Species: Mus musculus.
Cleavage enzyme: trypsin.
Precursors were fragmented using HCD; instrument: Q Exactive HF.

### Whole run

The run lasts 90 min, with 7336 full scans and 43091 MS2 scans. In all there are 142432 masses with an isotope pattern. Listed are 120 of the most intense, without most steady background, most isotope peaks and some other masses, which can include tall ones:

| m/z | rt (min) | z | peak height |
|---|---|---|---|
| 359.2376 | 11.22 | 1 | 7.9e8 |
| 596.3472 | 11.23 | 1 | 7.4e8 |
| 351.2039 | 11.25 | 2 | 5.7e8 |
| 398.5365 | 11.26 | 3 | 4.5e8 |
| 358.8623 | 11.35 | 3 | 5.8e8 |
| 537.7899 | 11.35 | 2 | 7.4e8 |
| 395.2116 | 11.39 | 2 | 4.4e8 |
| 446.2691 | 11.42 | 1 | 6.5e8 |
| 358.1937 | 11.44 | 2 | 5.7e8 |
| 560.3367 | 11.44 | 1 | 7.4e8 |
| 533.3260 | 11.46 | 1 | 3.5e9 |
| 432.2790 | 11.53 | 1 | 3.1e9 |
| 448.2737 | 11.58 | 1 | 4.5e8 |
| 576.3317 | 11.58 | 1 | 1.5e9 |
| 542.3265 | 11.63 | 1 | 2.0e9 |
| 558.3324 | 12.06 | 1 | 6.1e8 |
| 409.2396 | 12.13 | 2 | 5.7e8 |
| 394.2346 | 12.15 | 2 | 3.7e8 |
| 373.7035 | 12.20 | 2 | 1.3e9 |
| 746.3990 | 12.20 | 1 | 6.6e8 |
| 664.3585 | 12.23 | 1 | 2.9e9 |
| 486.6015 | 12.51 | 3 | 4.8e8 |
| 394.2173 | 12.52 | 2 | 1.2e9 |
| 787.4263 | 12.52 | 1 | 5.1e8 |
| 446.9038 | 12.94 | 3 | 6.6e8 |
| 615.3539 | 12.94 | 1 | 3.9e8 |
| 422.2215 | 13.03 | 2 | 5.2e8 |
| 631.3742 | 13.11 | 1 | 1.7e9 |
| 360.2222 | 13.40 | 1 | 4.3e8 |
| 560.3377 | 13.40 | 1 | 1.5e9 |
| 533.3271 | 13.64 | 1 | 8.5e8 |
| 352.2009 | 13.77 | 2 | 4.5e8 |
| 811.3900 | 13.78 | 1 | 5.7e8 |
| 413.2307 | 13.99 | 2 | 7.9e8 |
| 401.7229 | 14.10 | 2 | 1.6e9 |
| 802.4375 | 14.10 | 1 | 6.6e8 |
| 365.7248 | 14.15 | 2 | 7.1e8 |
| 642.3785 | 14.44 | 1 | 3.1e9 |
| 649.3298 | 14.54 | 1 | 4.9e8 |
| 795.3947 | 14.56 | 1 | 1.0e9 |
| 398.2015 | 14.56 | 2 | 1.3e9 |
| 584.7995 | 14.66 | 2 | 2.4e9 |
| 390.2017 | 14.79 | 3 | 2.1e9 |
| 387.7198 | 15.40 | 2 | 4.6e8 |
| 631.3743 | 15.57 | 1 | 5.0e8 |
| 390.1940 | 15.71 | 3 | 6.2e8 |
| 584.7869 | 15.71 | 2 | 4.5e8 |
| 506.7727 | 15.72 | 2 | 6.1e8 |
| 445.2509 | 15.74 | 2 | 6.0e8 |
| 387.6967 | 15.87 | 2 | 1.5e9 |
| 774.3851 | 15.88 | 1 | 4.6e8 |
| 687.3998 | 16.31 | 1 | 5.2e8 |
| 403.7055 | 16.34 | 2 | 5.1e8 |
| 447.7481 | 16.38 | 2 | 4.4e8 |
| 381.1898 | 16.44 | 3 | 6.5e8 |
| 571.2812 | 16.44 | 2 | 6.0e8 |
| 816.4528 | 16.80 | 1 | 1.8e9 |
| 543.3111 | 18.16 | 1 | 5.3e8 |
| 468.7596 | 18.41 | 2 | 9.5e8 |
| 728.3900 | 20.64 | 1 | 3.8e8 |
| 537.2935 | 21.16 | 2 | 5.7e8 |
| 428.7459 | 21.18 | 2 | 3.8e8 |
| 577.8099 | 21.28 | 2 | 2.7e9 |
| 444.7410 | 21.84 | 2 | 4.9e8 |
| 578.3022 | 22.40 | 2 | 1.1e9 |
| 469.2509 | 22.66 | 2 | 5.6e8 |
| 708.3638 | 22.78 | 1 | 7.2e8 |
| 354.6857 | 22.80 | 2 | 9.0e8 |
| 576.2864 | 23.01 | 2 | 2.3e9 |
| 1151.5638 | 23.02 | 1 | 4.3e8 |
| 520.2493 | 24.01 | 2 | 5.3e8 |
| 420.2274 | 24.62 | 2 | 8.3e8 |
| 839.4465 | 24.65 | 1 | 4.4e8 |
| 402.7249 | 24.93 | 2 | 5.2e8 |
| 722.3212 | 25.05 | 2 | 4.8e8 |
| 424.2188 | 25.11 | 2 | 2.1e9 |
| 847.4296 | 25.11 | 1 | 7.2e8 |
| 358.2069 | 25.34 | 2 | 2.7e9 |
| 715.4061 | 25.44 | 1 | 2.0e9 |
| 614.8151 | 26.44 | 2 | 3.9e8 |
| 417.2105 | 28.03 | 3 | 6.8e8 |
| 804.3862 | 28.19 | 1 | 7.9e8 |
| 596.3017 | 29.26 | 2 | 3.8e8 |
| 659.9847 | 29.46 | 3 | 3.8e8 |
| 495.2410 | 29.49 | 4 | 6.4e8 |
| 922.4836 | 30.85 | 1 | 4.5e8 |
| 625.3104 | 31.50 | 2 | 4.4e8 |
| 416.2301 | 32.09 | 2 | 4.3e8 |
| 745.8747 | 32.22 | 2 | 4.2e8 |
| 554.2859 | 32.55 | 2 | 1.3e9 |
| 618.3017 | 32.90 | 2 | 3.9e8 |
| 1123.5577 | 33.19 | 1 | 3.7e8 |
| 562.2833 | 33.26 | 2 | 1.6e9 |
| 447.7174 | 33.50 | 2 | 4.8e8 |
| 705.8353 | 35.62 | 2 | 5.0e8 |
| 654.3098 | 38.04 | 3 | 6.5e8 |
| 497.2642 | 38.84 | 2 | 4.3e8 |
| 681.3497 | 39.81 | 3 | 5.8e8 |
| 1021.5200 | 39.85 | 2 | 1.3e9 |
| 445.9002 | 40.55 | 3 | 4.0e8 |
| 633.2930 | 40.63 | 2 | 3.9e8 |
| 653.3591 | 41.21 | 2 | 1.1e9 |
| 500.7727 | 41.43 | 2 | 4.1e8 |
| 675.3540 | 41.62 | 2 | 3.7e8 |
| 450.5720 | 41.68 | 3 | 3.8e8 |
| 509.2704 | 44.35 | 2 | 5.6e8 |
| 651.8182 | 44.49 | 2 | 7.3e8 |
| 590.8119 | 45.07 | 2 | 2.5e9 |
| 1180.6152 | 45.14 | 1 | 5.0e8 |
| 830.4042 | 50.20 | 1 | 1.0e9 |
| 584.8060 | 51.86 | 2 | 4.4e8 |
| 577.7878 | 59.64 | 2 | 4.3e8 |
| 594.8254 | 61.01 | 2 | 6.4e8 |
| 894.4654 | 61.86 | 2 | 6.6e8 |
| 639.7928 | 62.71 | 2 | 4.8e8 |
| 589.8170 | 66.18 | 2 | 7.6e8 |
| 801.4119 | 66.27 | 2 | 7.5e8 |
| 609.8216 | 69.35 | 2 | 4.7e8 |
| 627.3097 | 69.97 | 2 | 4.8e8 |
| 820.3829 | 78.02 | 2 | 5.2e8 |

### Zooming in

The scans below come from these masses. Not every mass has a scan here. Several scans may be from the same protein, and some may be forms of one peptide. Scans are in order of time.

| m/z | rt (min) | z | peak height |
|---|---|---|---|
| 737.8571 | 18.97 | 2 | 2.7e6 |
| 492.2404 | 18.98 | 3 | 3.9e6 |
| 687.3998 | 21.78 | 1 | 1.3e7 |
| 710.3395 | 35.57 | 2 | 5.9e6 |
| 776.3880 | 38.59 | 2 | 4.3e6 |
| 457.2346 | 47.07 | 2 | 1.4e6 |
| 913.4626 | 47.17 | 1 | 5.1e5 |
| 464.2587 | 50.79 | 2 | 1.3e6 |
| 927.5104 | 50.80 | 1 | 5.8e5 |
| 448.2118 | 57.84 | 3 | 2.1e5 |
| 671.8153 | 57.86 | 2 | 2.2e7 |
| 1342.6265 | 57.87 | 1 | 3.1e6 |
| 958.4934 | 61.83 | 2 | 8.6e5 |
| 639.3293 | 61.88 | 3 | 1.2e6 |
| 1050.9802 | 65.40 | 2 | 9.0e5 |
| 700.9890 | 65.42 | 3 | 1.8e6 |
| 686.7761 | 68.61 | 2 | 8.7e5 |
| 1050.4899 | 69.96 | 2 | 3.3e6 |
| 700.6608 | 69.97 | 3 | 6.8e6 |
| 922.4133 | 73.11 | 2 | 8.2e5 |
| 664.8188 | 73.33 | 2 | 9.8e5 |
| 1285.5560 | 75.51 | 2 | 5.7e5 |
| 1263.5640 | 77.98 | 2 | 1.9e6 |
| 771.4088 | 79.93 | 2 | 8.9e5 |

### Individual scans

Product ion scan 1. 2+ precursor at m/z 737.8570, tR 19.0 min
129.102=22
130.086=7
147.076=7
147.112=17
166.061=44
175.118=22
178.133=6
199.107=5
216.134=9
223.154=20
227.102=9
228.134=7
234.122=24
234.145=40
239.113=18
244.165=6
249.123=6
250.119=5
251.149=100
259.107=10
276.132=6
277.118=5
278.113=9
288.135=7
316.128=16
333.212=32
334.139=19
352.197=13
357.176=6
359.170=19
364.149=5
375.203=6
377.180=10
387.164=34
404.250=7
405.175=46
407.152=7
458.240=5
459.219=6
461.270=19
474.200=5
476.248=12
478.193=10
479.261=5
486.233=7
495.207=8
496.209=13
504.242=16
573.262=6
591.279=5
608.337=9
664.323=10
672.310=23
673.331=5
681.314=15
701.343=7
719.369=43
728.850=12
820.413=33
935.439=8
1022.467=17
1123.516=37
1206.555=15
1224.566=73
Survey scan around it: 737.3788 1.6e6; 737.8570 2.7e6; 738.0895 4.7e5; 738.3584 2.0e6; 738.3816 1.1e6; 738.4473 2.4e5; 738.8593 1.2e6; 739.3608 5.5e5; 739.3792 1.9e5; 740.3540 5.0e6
ID: IHTTSDGVSSVSER
ID confidence: confident
Other candidates: none found
From: Neurobeachin (Nbea, Q9EPN1)
Ions assigned: 175.118 = y1; 664.323 = y6; 820.413 = y8; 935.439 = y9; 1022.467 = y10; 1123.516 = y11; 1224.566 = y12; 681.314 = y13++; 251.149 = b2; 352.197 = b3; 459.219 = y9-H2O++; 1206.555 = y12-H2O; 672.310 = y13-H2O++; 223.154 = a2; 728.850 = prec-H2O++

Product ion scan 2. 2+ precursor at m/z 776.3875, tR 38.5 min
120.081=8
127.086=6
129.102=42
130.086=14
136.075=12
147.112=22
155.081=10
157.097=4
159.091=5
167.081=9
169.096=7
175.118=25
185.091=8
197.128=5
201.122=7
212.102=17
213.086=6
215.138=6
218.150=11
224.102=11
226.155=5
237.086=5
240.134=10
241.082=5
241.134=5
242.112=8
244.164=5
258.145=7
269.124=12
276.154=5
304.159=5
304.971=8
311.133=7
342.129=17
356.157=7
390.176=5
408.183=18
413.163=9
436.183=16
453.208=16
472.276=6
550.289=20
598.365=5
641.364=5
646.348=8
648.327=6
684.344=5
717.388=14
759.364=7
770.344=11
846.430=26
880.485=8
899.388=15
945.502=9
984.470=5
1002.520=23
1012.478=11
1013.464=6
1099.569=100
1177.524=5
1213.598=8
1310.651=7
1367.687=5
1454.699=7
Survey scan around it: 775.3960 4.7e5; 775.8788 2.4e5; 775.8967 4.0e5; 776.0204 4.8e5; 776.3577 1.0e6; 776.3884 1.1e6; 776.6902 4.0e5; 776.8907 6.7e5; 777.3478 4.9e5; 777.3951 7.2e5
ID: PSGPNPGVEATLQER
ID confidence: confident
Other candidates: none found
From: Coiled-coil and C2 domain-containing protein 1A (Cc2d1a, Q8K1A6)
Ions assigned: 175.118 = y1; 304.159 = y2; 646.348 = y5; 717.388 = y6; 846.430 = y7; 945.502 = y8; 1002.520 = y9; 1099.569 = y10; 550.289 = y10++; 1213.598 = y11; 1310.651 = y12; 1367.687 = y13; 684.344 = y13++; 1454.699 = y14; 185.091 = b2; 242.112 = b3; 453.208 = b5; 167.081 = b2-H2O; 224.102 = b3-H2O; 436.183 = b5-NH3; 157.097 = a2; 127.086 = internal GP-CO; 155.081 = internal GP; 197.128 = internal TL-H2O; 212.102 = internal PN; 215.138 = internal TL; 269.124 = internal GPN; 356.157 = internal SGPN

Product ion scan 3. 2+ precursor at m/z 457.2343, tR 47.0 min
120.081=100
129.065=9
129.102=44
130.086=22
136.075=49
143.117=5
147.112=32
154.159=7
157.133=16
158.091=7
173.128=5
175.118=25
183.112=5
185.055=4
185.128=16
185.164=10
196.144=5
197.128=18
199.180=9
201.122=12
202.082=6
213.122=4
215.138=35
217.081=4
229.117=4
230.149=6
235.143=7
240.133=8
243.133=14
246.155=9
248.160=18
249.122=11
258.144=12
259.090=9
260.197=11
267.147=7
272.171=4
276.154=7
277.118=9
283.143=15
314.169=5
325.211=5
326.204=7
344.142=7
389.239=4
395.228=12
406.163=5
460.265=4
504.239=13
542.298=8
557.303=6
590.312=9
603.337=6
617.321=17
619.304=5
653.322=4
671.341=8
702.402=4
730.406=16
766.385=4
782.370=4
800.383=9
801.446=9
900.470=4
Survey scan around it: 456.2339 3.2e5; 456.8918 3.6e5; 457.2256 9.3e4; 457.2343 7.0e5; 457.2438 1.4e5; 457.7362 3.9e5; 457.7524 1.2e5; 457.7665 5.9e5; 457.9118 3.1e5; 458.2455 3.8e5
ID: LEEFFTK
ID confidence: probable
Other candidates: IEEFFTK (unlikely)
I/L variants: identical fragment masses.
From: DNA endonuclease RBBP8 (Rbbp8, Q80YR6) (or a close relative)
Ions assigned under the best match: 147.112 = y1; 248.160 = y2; 395.228 = y3; 542.298 = y4; 671.341 = y5; 800.383 = y6; 243.133 = b2; 129.102 = y1-H2O; 130.086 = y1-NH3; 230.149 = y2-H2O; 653.322 = y5-H2O; 782.370 = y6-H2O; 215.138 = a2; 406.163 = internal EEF; 120.081 = Imm-F
Likely interfering peptide: LALLEEAR (2+), giving 175.118 = y1; 185.128 = b2; 246.155 = y2; 504.239 = y4; 617.321 = y5; 730.406 = y6; 801.446 = y7

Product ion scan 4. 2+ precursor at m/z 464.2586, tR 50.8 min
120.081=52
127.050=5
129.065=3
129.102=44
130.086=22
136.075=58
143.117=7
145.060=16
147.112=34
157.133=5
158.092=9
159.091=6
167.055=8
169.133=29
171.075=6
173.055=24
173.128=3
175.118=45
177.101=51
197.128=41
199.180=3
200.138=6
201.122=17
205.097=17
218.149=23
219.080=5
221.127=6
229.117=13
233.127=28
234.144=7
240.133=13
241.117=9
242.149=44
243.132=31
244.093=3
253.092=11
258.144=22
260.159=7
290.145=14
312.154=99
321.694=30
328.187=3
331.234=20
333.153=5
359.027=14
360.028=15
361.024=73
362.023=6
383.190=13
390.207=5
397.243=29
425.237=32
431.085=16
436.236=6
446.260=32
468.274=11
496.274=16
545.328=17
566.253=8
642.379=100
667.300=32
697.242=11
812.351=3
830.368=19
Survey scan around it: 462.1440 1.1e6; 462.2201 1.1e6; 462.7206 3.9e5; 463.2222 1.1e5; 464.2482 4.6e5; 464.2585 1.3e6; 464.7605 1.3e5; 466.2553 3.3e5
ID: N[Deamidated]GLPVDIAK
ID confidence: confident
Other candidates: none found
From: Coiled-coil and C2 domain-containing protein 1A (Cc2d1a, Q8K1A6)
Ions assigned: 147.112 = y1; 218.149 = y2; 331.234 = y3; 446.260 = y4; 545.328 = y5; 642.379 = y6; 321.694 = y6++; 173.055 = b2; 383.190 = b4; 129.102 = y1-H2O; 130.086 = y1-NH3; 200.138 = y2-H2O; 201.122 = y2-NH3; 145.060 = a2; 258.144 = a3; 312.154 = internal PVD; 328.187 = internal VDI; 425.237 = internal LPVD; 496.274 = internal PVDIA

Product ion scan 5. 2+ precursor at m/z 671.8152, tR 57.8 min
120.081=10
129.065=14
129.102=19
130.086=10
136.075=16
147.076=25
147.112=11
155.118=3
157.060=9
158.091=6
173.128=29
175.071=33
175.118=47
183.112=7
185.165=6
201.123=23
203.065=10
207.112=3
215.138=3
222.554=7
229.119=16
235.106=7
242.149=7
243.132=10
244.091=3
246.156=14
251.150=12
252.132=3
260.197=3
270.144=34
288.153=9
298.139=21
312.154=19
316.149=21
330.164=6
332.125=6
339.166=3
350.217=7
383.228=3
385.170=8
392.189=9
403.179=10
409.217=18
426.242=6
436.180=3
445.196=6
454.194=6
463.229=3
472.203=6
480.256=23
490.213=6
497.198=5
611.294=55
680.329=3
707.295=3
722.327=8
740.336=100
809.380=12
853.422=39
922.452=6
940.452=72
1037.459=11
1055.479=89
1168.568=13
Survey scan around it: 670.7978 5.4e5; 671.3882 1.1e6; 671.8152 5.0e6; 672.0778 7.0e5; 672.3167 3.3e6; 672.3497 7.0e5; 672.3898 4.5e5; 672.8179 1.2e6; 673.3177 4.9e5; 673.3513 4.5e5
ID: SSLDSIEMAYAR
ID confidence: confident
Other candidates: none found
From: Nuclear pore complex protein Nup93 (Nup93, Q8BJ71)
Ions assigned: 175.118 = y1; 246.156 = y2; 409.217 = y3; 480.256 = y4; 611.294 = y5; 740.336 = y6; 853.422 = y7; 940.452 = y8; 1055.479 = y9; 1168.568 = y10; 175.071 = b2; 288.153 = b3; 403.179 = b4; 490.213 = b5; 158.091 = y1-NH3; 392.189 = y3-NH3; 463.229 = y4-NH3; 722.327 = y6-H2O; 1037.459 = y9-H2O; 157.060 = b2-H2O; 270.144 = b3-H2O; 385.170 = b4-H2O; 472.203 = b5-H2O; 147.076 = a2; 173.128 = internal SL-CO; 183.112 = internal SL-H2O; 201.123 = internal SL; 203.065 = internal DS; 207.112 = internal AY-CO; 215.138 = internal IE-CO; 229.119 = internal LD; 235.106 = internal AY; 243.132 = internal IE; 298.139 = internal SLD-H2O; 312.154 = internal SIE-H2O; 316.149 = internal SLD; 330.164 = internal SIE; 332.125 = internal EMA; 136.075 = Imm-Y

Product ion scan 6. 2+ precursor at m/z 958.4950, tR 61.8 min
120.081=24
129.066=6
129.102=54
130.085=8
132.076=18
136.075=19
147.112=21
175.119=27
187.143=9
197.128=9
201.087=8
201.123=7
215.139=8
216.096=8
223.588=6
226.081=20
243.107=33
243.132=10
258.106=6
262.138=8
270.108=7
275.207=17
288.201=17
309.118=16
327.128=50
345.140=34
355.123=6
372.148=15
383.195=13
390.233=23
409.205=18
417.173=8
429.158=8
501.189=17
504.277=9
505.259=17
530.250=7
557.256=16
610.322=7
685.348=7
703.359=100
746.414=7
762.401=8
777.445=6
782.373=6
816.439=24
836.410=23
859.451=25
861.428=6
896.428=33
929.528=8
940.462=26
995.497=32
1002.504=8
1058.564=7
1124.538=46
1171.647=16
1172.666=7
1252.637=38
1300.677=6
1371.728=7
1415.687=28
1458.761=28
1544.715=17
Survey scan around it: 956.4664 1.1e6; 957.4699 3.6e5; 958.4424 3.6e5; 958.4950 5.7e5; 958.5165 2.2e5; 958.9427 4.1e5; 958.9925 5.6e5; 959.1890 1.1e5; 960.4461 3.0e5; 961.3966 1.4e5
ID: ESQISAEIELLPTN[Deamidated]DKK
ID confidence: probable
Other candidates: none found
From: AP-2 complex subunit mu (Ap2m1, P84091)
Ions assigned: 147.112 = y1; 275.207 = y2; 390.233 = y3; 505.259 = y4; 703.359 = y6; 816.439 = y7; 929.528 = y8; 1058.564 = y9; 1171.647 = y10; 1300.677 = y11; 1371.728 = y12; 1458.761 = y13; 345.140 = b3; 129.102 = y1-H2O; 130.085 = y1-NH3; 685.348 = y6-H2O; 327.128 = b3-H2O; 429.158 = internal PTN[Deamidated]D; 557.256 = internal PTN[Deamidated]DK

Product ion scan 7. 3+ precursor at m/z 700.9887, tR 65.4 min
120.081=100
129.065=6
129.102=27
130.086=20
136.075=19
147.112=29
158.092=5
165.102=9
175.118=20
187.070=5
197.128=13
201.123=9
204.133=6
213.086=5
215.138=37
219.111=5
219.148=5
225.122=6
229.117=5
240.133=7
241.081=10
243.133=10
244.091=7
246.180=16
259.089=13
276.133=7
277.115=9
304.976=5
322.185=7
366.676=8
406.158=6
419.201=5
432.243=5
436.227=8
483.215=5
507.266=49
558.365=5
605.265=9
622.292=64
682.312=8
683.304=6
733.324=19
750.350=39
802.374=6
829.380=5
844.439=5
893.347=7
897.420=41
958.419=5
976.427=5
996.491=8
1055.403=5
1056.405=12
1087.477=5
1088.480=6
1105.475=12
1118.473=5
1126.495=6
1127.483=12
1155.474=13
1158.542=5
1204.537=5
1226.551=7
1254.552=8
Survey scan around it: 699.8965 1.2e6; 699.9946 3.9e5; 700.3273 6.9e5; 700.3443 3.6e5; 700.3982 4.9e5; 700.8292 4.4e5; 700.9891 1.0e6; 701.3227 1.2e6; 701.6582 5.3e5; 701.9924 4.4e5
ID: EKNEQAFEEVFQN[Deamidated]ANFR
ID confidence: confident
Other candidates: none found
From: Replication protein A 70 kDa DNA-binding subunit (Rpa1, Q8VEE4)
Ions assigned: 175.118 = y1; 322.185 = y2; 436.227 = y3; 507.266 = y4; 622.292 = y5; 750.350 = y6; 897.420 = y7; 996.491 = y8; 1254.552 = y10; 976.427 = b8; 1105.475 = b9; 1204.537 = b10; 158.092 = y1-NH3; 419.201 = y3-NH3; 605.265 = y5-NH3; 733.324 = y6-NH3; 240.133 = b2-H2O; 483.215 = b4-H2O; 682.312 = b6-H2O; 683.304 = b6-NH3; 829.380 = b7-H2O; 958.419 = b8-H2O; 1087.477 = b9-H2O; 187.070 = internal N[Deamidated]A; 201.123 = internal EV-CO; 219.111 = internal AF; 229.117 = internal EV; 241.081 = internal EE-H2O; 244.091 = internal NE; 259.089 = internal EE; 276.133 = internal FQ; 277.115 = internal FE; 406.158 = internal FEE; 120.081 = Imm-F; 1088.480 = b9-H2O isotope

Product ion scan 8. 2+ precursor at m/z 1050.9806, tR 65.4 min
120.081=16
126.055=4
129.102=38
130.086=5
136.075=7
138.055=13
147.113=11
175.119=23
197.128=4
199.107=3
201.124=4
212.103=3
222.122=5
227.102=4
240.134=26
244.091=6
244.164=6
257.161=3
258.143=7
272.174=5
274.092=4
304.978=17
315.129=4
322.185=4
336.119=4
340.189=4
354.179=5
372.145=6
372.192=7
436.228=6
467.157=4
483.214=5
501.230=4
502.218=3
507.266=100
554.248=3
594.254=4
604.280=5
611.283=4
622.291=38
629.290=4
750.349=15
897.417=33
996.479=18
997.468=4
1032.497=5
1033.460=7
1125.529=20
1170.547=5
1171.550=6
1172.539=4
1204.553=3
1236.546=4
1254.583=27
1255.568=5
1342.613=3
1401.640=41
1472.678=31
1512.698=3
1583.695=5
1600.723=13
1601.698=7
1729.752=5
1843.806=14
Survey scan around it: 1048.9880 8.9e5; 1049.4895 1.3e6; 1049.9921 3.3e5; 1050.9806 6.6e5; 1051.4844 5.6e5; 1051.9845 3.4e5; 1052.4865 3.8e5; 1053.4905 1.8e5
The same neutral mass as scan 7, in a different charge state and at about the same time. The peaks in common include scan 7's y1, y2, y3, y4, y5, y6, y7 and y8.
ID: EKNEQAFEEVFQN[Deamidated]ANFR
ID confidence: confident
Other candidates: none found
From: Replication protein A 70 kDa DNA-binding subunit (Rpa1, Q8VEE4)
Ions assigned: 175.119 = y1; 322.185 = y2; 436.228 = y3; 507.266 = y4; 622.291 = y5; 750.349 = y6; 897.417 = y7; 996.479 = y8; 1125.529 = y9; 1254.583 = y10; 1401.640 = y11; 1472.678 = y12; 1600.723 = y13; 1729.752 = y14; 1843.806 = y15; 258.143 = b2; 372.192 = b3; 501.230 = b4; 629.290 = b5; 1204.553 = b10; 1236.546 = y10-H2O; 1583.695 = y13-NH3; 240.134 = b2-H2O; 354.179 = b3-H2O; 483.214 = b4-H2O; 611.283 = b5-H2O; 594.254 = b10-NH3++; 244.091 = internal NE; 315.129 = internal QN[Deamidated]A; 120.081 = Imm-F

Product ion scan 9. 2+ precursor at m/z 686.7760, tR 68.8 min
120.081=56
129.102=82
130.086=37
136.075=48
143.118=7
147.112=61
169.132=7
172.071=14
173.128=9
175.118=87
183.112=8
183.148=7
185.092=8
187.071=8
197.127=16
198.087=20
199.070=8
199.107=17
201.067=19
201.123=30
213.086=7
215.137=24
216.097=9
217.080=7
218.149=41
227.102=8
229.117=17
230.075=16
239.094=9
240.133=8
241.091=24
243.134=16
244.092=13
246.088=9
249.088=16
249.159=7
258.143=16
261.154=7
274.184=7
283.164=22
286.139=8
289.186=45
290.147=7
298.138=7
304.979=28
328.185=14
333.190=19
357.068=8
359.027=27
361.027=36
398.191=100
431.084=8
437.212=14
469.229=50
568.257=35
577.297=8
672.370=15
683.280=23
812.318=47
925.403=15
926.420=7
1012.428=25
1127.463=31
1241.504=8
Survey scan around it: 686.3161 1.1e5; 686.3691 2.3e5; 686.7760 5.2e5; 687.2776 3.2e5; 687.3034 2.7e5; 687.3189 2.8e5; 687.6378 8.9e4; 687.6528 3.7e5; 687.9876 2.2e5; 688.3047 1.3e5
ID: MNDSLEDMFDR
ID confidence: confident
Other candidates: none found
From: DNA endonuclease RBBP8 (Rbbp8, Q80YR6)
Ions assigned: 175.118 = y1; 290.147 = y2; 437.212 = y3; 568.257 = y4; 683.280 = y5; 812.318 = y6; 925.403 = y7; 1012.428 = y8; 1127.463 = y9; 1241.504 = y10; 246.088 = b2; 120.081 = Imm-F

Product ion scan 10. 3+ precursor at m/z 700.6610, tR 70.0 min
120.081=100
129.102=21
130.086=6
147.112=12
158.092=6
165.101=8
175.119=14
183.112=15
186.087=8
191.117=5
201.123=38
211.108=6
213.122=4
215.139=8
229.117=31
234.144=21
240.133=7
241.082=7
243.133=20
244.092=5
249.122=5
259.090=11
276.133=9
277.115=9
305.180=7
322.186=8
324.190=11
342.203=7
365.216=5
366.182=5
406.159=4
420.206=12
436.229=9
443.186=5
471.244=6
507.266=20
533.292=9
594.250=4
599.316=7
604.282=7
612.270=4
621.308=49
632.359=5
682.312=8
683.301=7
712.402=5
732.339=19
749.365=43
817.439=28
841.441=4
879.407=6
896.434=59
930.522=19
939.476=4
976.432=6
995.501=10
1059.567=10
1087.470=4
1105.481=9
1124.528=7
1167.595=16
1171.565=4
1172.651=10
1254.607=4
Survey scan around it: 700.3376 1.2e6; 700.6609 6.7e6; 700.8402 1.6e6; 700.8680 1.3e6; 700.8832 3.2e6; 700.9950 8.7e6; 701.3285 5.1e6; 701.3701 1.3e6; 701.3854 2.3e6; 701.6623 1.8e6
Against scan 7, this peptide measures about 0.98 Da lighter. The peaks in common include scan 7's b8, b9, y1, y2, y3 and y4. Moved by the same mass: scan 7's y5 to 621.308, y6 to 749.365, y7 to 896.434, y8 to 995.501.
ID: EKNEQAFEEVFQNANFR
ID confidence: confident
Other candidates: none found
From: Replication protein A 70 kDa DNA-binding subunit (Rpa1, Q8VEE4)
Ions assigned: 175.119 = y1; 322.186 = y2; 436.229 = y3; 507.266 = y4; 621.308 = y5; 749.365 = y6; 896.434 = y7; 995.501 = y8; 976.432 = b8; 1105.481 = b9; 158.092 = y1-NH3; 604.282 = y5-NH3; 732.339 = y6-NH3; 879.407 = y7-NH3; 240.133 = b2-H2O; 682.312 = b6-H2O; 683.301 = b6-NH3; 1087.470 = b9-H2O; 186.087 = internal NA; 241.082 = internal EE-H2O; 244.092 = internal NE; 249.122 = internal FE-CO; 259.090 = internal EE; 276.133 = internal FQ; 277.115 = internal FE; 406.159 = internal FEE; 443.186 = internal NEQA; 120.081 = Imm-F
Likely interfering peptide: EVLELGQVLDTGK (2+), giving 147.112 = y1; 229.117 = b2; 305.180 = y3; 342.203 = b3; 420.206 = y4; 471.244 = b4; 533.292 = y5; 632.359 = y6; 817.439 = y8; 930.522 = y9; 1059.567 = y10; 1172.651 = y11

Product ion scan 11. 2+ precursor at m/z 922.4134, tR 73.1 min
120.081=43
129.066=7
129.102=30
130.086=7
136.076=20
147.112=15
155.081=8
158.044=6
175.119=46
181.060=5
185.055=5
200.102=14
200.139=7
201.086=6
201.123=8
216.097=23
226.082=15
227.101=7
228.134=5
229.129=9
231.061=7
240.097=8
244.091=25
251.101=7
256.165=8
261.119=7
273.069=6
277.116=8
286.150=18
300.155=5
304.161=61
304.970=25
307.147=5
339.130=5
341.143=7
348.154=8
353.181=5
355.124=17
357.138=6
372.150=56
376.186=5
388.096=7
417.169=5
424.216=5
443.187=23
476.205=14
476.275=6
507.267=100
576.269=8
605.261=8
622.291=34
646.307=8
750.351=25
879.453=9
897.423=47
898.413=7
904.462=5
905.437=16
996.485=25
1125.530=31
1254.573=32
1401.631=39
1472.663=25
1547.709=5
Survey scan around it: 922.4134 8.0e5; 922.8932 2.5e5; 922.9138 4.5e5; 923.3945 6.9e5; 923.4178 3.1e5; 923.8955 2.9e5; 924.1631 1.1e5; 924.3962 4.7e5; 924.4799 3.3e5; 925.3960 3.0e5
Relative to scan 7, this peptide measures about 257.13 Da lighter. Shared peaks include that scan's y1, y4, y5, y6, y7, y8 and y10.
ID: NEQAFEEVFQN[Deamidated]ANFR
ID confidence: confident
Other candidates: none found
From: Replication protein A 70 kDa DNA-binding subunit (Rpa1, Q8VEE4)
Ions assigned: 175.119 = y1; 507.267 = y4; 622.291 = y5; 750.351 = y6; 897.423 = y7; 996.485 = y8; 1125.530 = y9; 1254.573 = y10; 1401.631 = y11; 1472.663 = y12; 244.091 = b2; 372.150 = b3; 443.187 = b4; 605.261 = y5-NH3; 226.082 = b2-H2O; 355.124 = b3-NH3; 216.097 = a2; 200.102 = internal QA; 277.116 = internal FE; 348.154 = internal AFE; 376.186 = internal EVF; 120.081 = Imm-F

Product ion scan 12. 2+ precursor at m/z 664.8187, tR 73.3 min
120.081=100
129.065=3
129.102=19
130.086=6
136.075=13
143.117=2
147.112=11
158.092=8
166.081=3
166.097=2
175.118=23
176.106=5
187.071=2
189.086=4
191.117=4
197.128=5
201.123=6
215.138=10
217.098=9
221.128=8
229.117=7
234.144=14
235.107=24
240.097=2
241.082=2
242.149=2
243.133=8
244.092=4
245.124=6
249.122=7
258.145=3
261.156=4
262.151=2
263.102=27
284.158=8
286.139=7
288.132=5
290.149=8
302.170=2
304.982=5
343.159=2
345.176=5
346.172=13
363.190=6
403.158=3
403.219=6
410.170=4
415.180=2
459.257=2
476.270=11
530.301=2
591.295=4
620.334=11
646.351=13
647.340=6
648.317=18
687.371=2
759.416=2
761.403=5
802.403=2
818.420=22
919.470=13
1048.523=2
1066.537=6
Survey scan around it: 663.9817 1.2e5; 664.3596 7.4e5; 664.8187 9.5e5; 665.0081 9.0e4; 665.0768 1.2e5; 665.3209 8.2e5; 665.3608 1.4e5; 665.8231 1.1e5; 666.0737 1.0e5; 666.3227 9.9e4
ID: FDFTGIGDLESK
ID confidence: confident
Other candidates: none found
From: Replication protein A 70 kDa DNA-binding subunit (Rpa1, Q8VEE4)
Ions assigned: 147.112 = y1; 234.144 = y2; 363.190 = y3; 476.270 = y4; 591.295 = y5; 648.317 = y6; 761.403 = y7; 818.420 = y8; 919.470 = y9; 1066.537 = y10; 263.102 = b2; 410.170 = b3; 129.102 = y1-H2O; 130.086 = y1-NH3; 345.176 = y3-H2O; 1048.523 = y10-H2O; 235.107 = a2; 201.123 = internal DL-CO; 215.138 = internal LE-CO; 221.128 = internal FT-CO; 229.117 = internal DL; 243.133 = internal LE; 249.122 = internal FT; 286.139 = internal IGD; 343.159 = internal GIGD; 415.180 = internal GDLE; 120.081 = Imm-F

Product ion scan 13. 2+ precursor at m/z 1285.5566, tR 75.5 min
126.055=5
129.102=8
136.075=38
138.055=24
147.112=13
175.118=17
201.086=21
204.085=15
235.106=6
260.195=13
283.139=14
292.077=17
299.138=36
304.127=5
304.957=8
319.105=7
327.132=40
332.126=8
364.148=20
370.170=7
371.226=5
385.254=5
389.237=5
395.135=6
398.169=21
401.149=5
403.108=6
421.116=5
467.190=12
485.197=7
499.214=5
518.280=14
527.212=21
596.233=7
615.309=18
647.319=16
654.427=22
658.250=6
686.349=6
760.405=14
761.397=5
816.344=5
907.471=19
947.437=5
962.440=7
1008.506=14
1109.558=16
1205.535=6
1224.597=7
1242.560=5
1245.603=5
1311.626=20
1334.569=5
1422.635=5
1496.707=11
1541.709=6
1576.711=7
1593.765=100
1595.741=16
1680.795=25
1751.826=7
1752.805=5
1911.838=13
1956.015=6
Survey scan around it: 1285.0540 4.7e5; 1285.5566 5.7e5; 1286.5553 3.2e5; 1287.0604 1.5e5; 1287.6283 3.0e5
ID: YYAEMC[Carbamidomethyl]ASPGQSDTTFLEEELK via the M+1 peak
ID confidence: confident
Other candidates: none found
From: Glucose 1,6-bisphosphate synthase (Pgm2l1, Q8CAA7)
Ions assigned: 147.112 = y1; 260.195 = y2; 389.237 = y3; 518.280 = y4; 647.319 = y5; 760.405 = y6; 907.471 = y7; 1109.558 = y9; 1224.597 = y10; 1311.626 = y11; 1496.707 = y13; 1593.765 = y14; 1680.795 = y15; 1751.826 = y16; 1911.838 = y17; 327.132 = b2; 398.169 = b3; 527.212 = b4; 658.250 = b5; 129.102 = y1-H2O; 371.226 = y3-H2O; 947.437 = y17-H2O++; 299.138 = a2; 370.170 = a3; 499.214 = a4; 201.086 = internal AE; 235.106 = internal YA; 283.139 = internal PGQ; 292.077 = internal MC[Carbamidomethyl]; 319.105 = internal C[Carbamidomethyl]AS; 332.126 = internal AEM; 364.148 = internal YAE; 403.108 = internal EMC[Carbamidomethyl]-H2O; 421.116 = internal EMC[Carbamidomethyl]; 485.197 = internal PGQSD; 136.075 = Imm-Y

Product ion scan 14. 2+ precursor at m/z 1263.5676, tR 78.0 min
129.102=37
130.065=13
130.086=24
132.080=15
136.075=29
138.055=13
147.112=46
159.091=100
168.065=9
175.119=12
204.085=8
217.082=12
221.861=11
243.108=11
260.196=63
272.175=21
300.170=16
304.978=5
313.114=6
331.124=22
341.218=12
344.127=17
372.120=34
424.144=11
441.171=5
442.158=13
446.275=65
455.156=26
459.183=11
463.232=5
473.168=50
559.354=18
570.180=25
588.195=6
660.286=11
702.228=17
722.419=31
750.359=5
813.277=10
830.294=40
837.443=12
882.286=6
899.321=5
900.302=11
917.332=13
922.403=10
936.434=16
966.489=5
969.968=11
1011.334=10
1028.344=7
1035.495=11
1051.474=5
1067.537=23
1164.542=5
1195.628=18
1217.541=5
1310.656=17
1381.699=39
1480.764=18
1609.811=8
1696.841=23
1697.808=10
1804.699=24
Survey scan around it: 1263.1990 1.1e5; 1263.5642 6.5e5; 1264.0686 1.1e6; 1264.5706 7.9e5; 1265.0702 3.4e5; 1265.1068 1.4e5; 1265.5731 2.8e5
ID: C[Pyro-carbamidomethyl]DITDNQSEVADKTEDYLWLK
ID confidence: likely
Other candidates: none found
From: Nuclear pore complex protein Nup93 (Nup93, Q8BJ71), if the peptide is right
Ions assigned: 147.112 = y1; 260.196 = y2; 446.275 = y3; 559.354 = y4; 722.419 = y5; 837.443 = y6; 966.489 = y7; 1067.537 = y8; 1195.628 = y9; 1310.656 = y10; 1381.699 = y11; 1480.764 = y12; 1609.811 = y13; 1696.841 = y14; 969.968 = y16++; 372.120 = b3; 473.168 = b4; 588.195 = b5; 702.228 = b6; 830.294 = b7; 917.332 = b8; 1804.699 = b16; 129.102 = y1-H2O; 130.086 = y1-NH3; 455.156 = b4-H2O; 570.180 = b5-H2O; 813.277 = b7-NH3; 899.321 = b8-H2O; 900.302 = b8-NH3; 1028.344 = b9-H2O; 344.127 = a3; 217.082 = internal TD; 243.108 = internal NQ; 272.175 = internal LW-CO; 300.170 = internal LW; 313.114 = internal TDN-H2O; 331.124 = internal TDN; 459.183 = internal TDNQ; 463.232 = internal YLW; 136.075 = Imm-Y; 159.091 = Imm-W

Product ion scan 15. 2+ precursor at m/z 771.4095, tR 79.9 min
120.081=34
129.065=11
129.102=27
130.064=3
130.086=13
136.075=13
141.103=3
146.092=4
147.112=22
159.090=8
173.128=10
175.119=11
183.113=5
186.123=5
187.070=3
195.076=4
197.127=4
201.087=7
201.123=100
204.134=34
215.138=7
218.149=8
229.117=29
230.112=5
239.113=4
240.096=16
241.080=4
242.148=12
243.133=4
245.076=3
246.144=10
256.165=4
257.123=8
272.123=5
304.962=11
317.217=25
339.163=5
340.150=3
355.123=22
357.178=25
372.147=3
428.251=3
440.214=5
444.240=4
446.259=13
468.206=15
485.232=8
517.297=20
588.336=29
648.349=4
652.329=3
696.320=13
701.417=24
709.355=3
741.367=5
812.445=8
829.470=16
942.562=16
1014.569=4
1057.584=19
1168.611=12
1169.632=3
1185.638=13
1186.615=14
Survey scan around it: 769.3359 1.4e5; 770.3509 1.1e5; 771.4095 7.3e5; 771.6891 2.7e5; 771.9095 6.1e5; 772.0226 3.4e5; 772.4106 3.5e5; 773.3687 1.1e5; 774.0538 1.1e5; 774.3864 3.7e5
ID: DLQQDLQLAAELGK
ID confidence: confident
Other candidates: none found
From: Cerebellar degeneration-related protein 2 (Cdr2, P97817)
Ions assigned: 147.112 = y1; 204.134 = y2; 317.217 = y3; 446.259 = y4; 517.297 = y5; 588.336 = y6; 701.417 = y7; 829.470 = y8; 942.562 = y9; 1057.584 = y10; 1185.638 = y11; 229.117 = b2; 357.178 = b3; 485.232 = b4; 129.102 = y1-H2O; 130.086 = y1-NH3; 186.123 = y2-H2O; 428.251 = y4-H2O; 812.445 = y8-NH3; 1168.611 = y11-NH3; 648.349 = y12-H2O++; 339.163 = b3-H2O; 340.150 = b3-NH3; 468.206 = b4-NH3; 696.320 = b6-NH3; 201.123 = a2; 201.087 = internal AE; 215.138 = internal EL-CO; 242.148 = internal LQ; 243.133 = internal EL; 256.165 = internal LAA; 257.123 = internal QQ; 272.123 = internal AAE; 372.147 = internal QQD

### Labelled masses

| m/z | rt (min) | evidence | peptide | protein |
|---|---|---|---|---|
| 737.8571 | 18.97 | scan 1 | IHTTSDGVSSVSER | Nbea |
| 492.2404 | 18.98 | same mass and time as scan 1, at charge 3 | IHTTSDGVSSVSER | Nbea |
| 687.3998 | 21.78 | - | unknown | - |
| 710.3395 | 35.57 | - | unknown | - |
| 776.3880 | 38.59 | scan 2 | PSGPNPGVEATLQER | Cc2d1a |
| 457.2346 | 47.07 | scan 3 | LEEFFTK | Rbbp8 (or a close relative) |
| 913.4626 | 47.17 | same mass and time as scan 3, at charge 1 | LEEFFTK | Rbbp8 (or a close relative) |
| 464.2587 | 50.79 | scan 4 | N[Deamidated]GLPVDIAK | Cc2d1a |
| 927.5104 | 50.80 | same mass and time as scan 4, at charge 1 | N[Deamidated]GLPVDIAK | Cc2d1a |
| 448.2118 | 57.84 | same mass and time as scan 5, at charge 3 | SSLDSIEMAYAR | Nup93 |
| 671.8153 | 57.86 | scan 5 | SSLDSIEMAYAR | Nup93 |
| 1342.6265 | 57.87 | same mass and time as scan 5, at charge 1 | SSLDSIEMAYAR | Nup93 |
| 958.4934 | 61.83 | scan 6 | ESQISAEIELLPTN[Deamidated]DKK | Ap2m1 |
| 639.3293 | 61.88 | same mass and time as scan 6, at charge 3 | ESQISAEIELLPTN[Deamidated]DKK | Ap2m1 |
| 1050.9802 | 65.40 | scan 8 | EKNEQAFEEVFQN[Deamidated]ANFR | Rpa1 |
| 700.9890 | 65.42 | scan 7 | EKNEQAFEEVFQN[Deamidated]ANFR | Rpa1 |
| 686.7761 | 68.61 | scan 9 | MNDSLEDMFDR | Rbbp8 |
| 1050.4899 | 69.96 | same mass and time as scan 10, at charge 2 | EKNEQAFEEVFQNANFR | Rpa1 |
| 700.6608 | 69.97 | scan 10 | EKNEQAFEEVFQNANFR | Rpa1 |
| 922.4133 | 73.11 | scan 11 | NEQAFEEVFQN[Deamidated]ANFR | Rpa1 |
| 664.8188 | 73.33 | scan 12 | FDFTGIGDLESK | Rpa1 |
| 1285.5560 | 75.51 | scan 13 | YYAEMC[Carbamidomethyl]ASPGQSDTTFLEEELK via the M+1 peak | Pgm2l1 |
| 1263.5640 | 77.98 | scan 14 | C[Pyro-carbamidomethyl]DITDNQSEVADKTEDYLWLK (uncertain) | Nup93, if the peptide is right |
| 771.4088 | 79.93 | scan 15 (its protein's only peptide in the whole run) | DLQQDLQLAAELGK | Cdr2 (rests on one peptide) |

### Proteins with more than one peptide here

- Scans 2 and 4: 2 peptides of Coiled-coil and C2 domain-containing protein 1A (Cc2d1a, Q8K1A6). These scans cover residues 128-142 and 532-540 of its 943 residues.
- Scans 3 and 9: 2 peptides of DNA endonuclease RBBP8 (Rbbp8, Q80YR6). These scans cover residues 56-62 and 717-727 of its 893 residues. 1 of the peptides could also come from a close relative.
- Scans 7, 8, 10, 11 and 12: 3 peptides of Replication protein A 70 kDa DNA-binding subunit (Rpa1, Q8VEE4). These scans cover residues 309-320 and 561-577 of its 623 residues.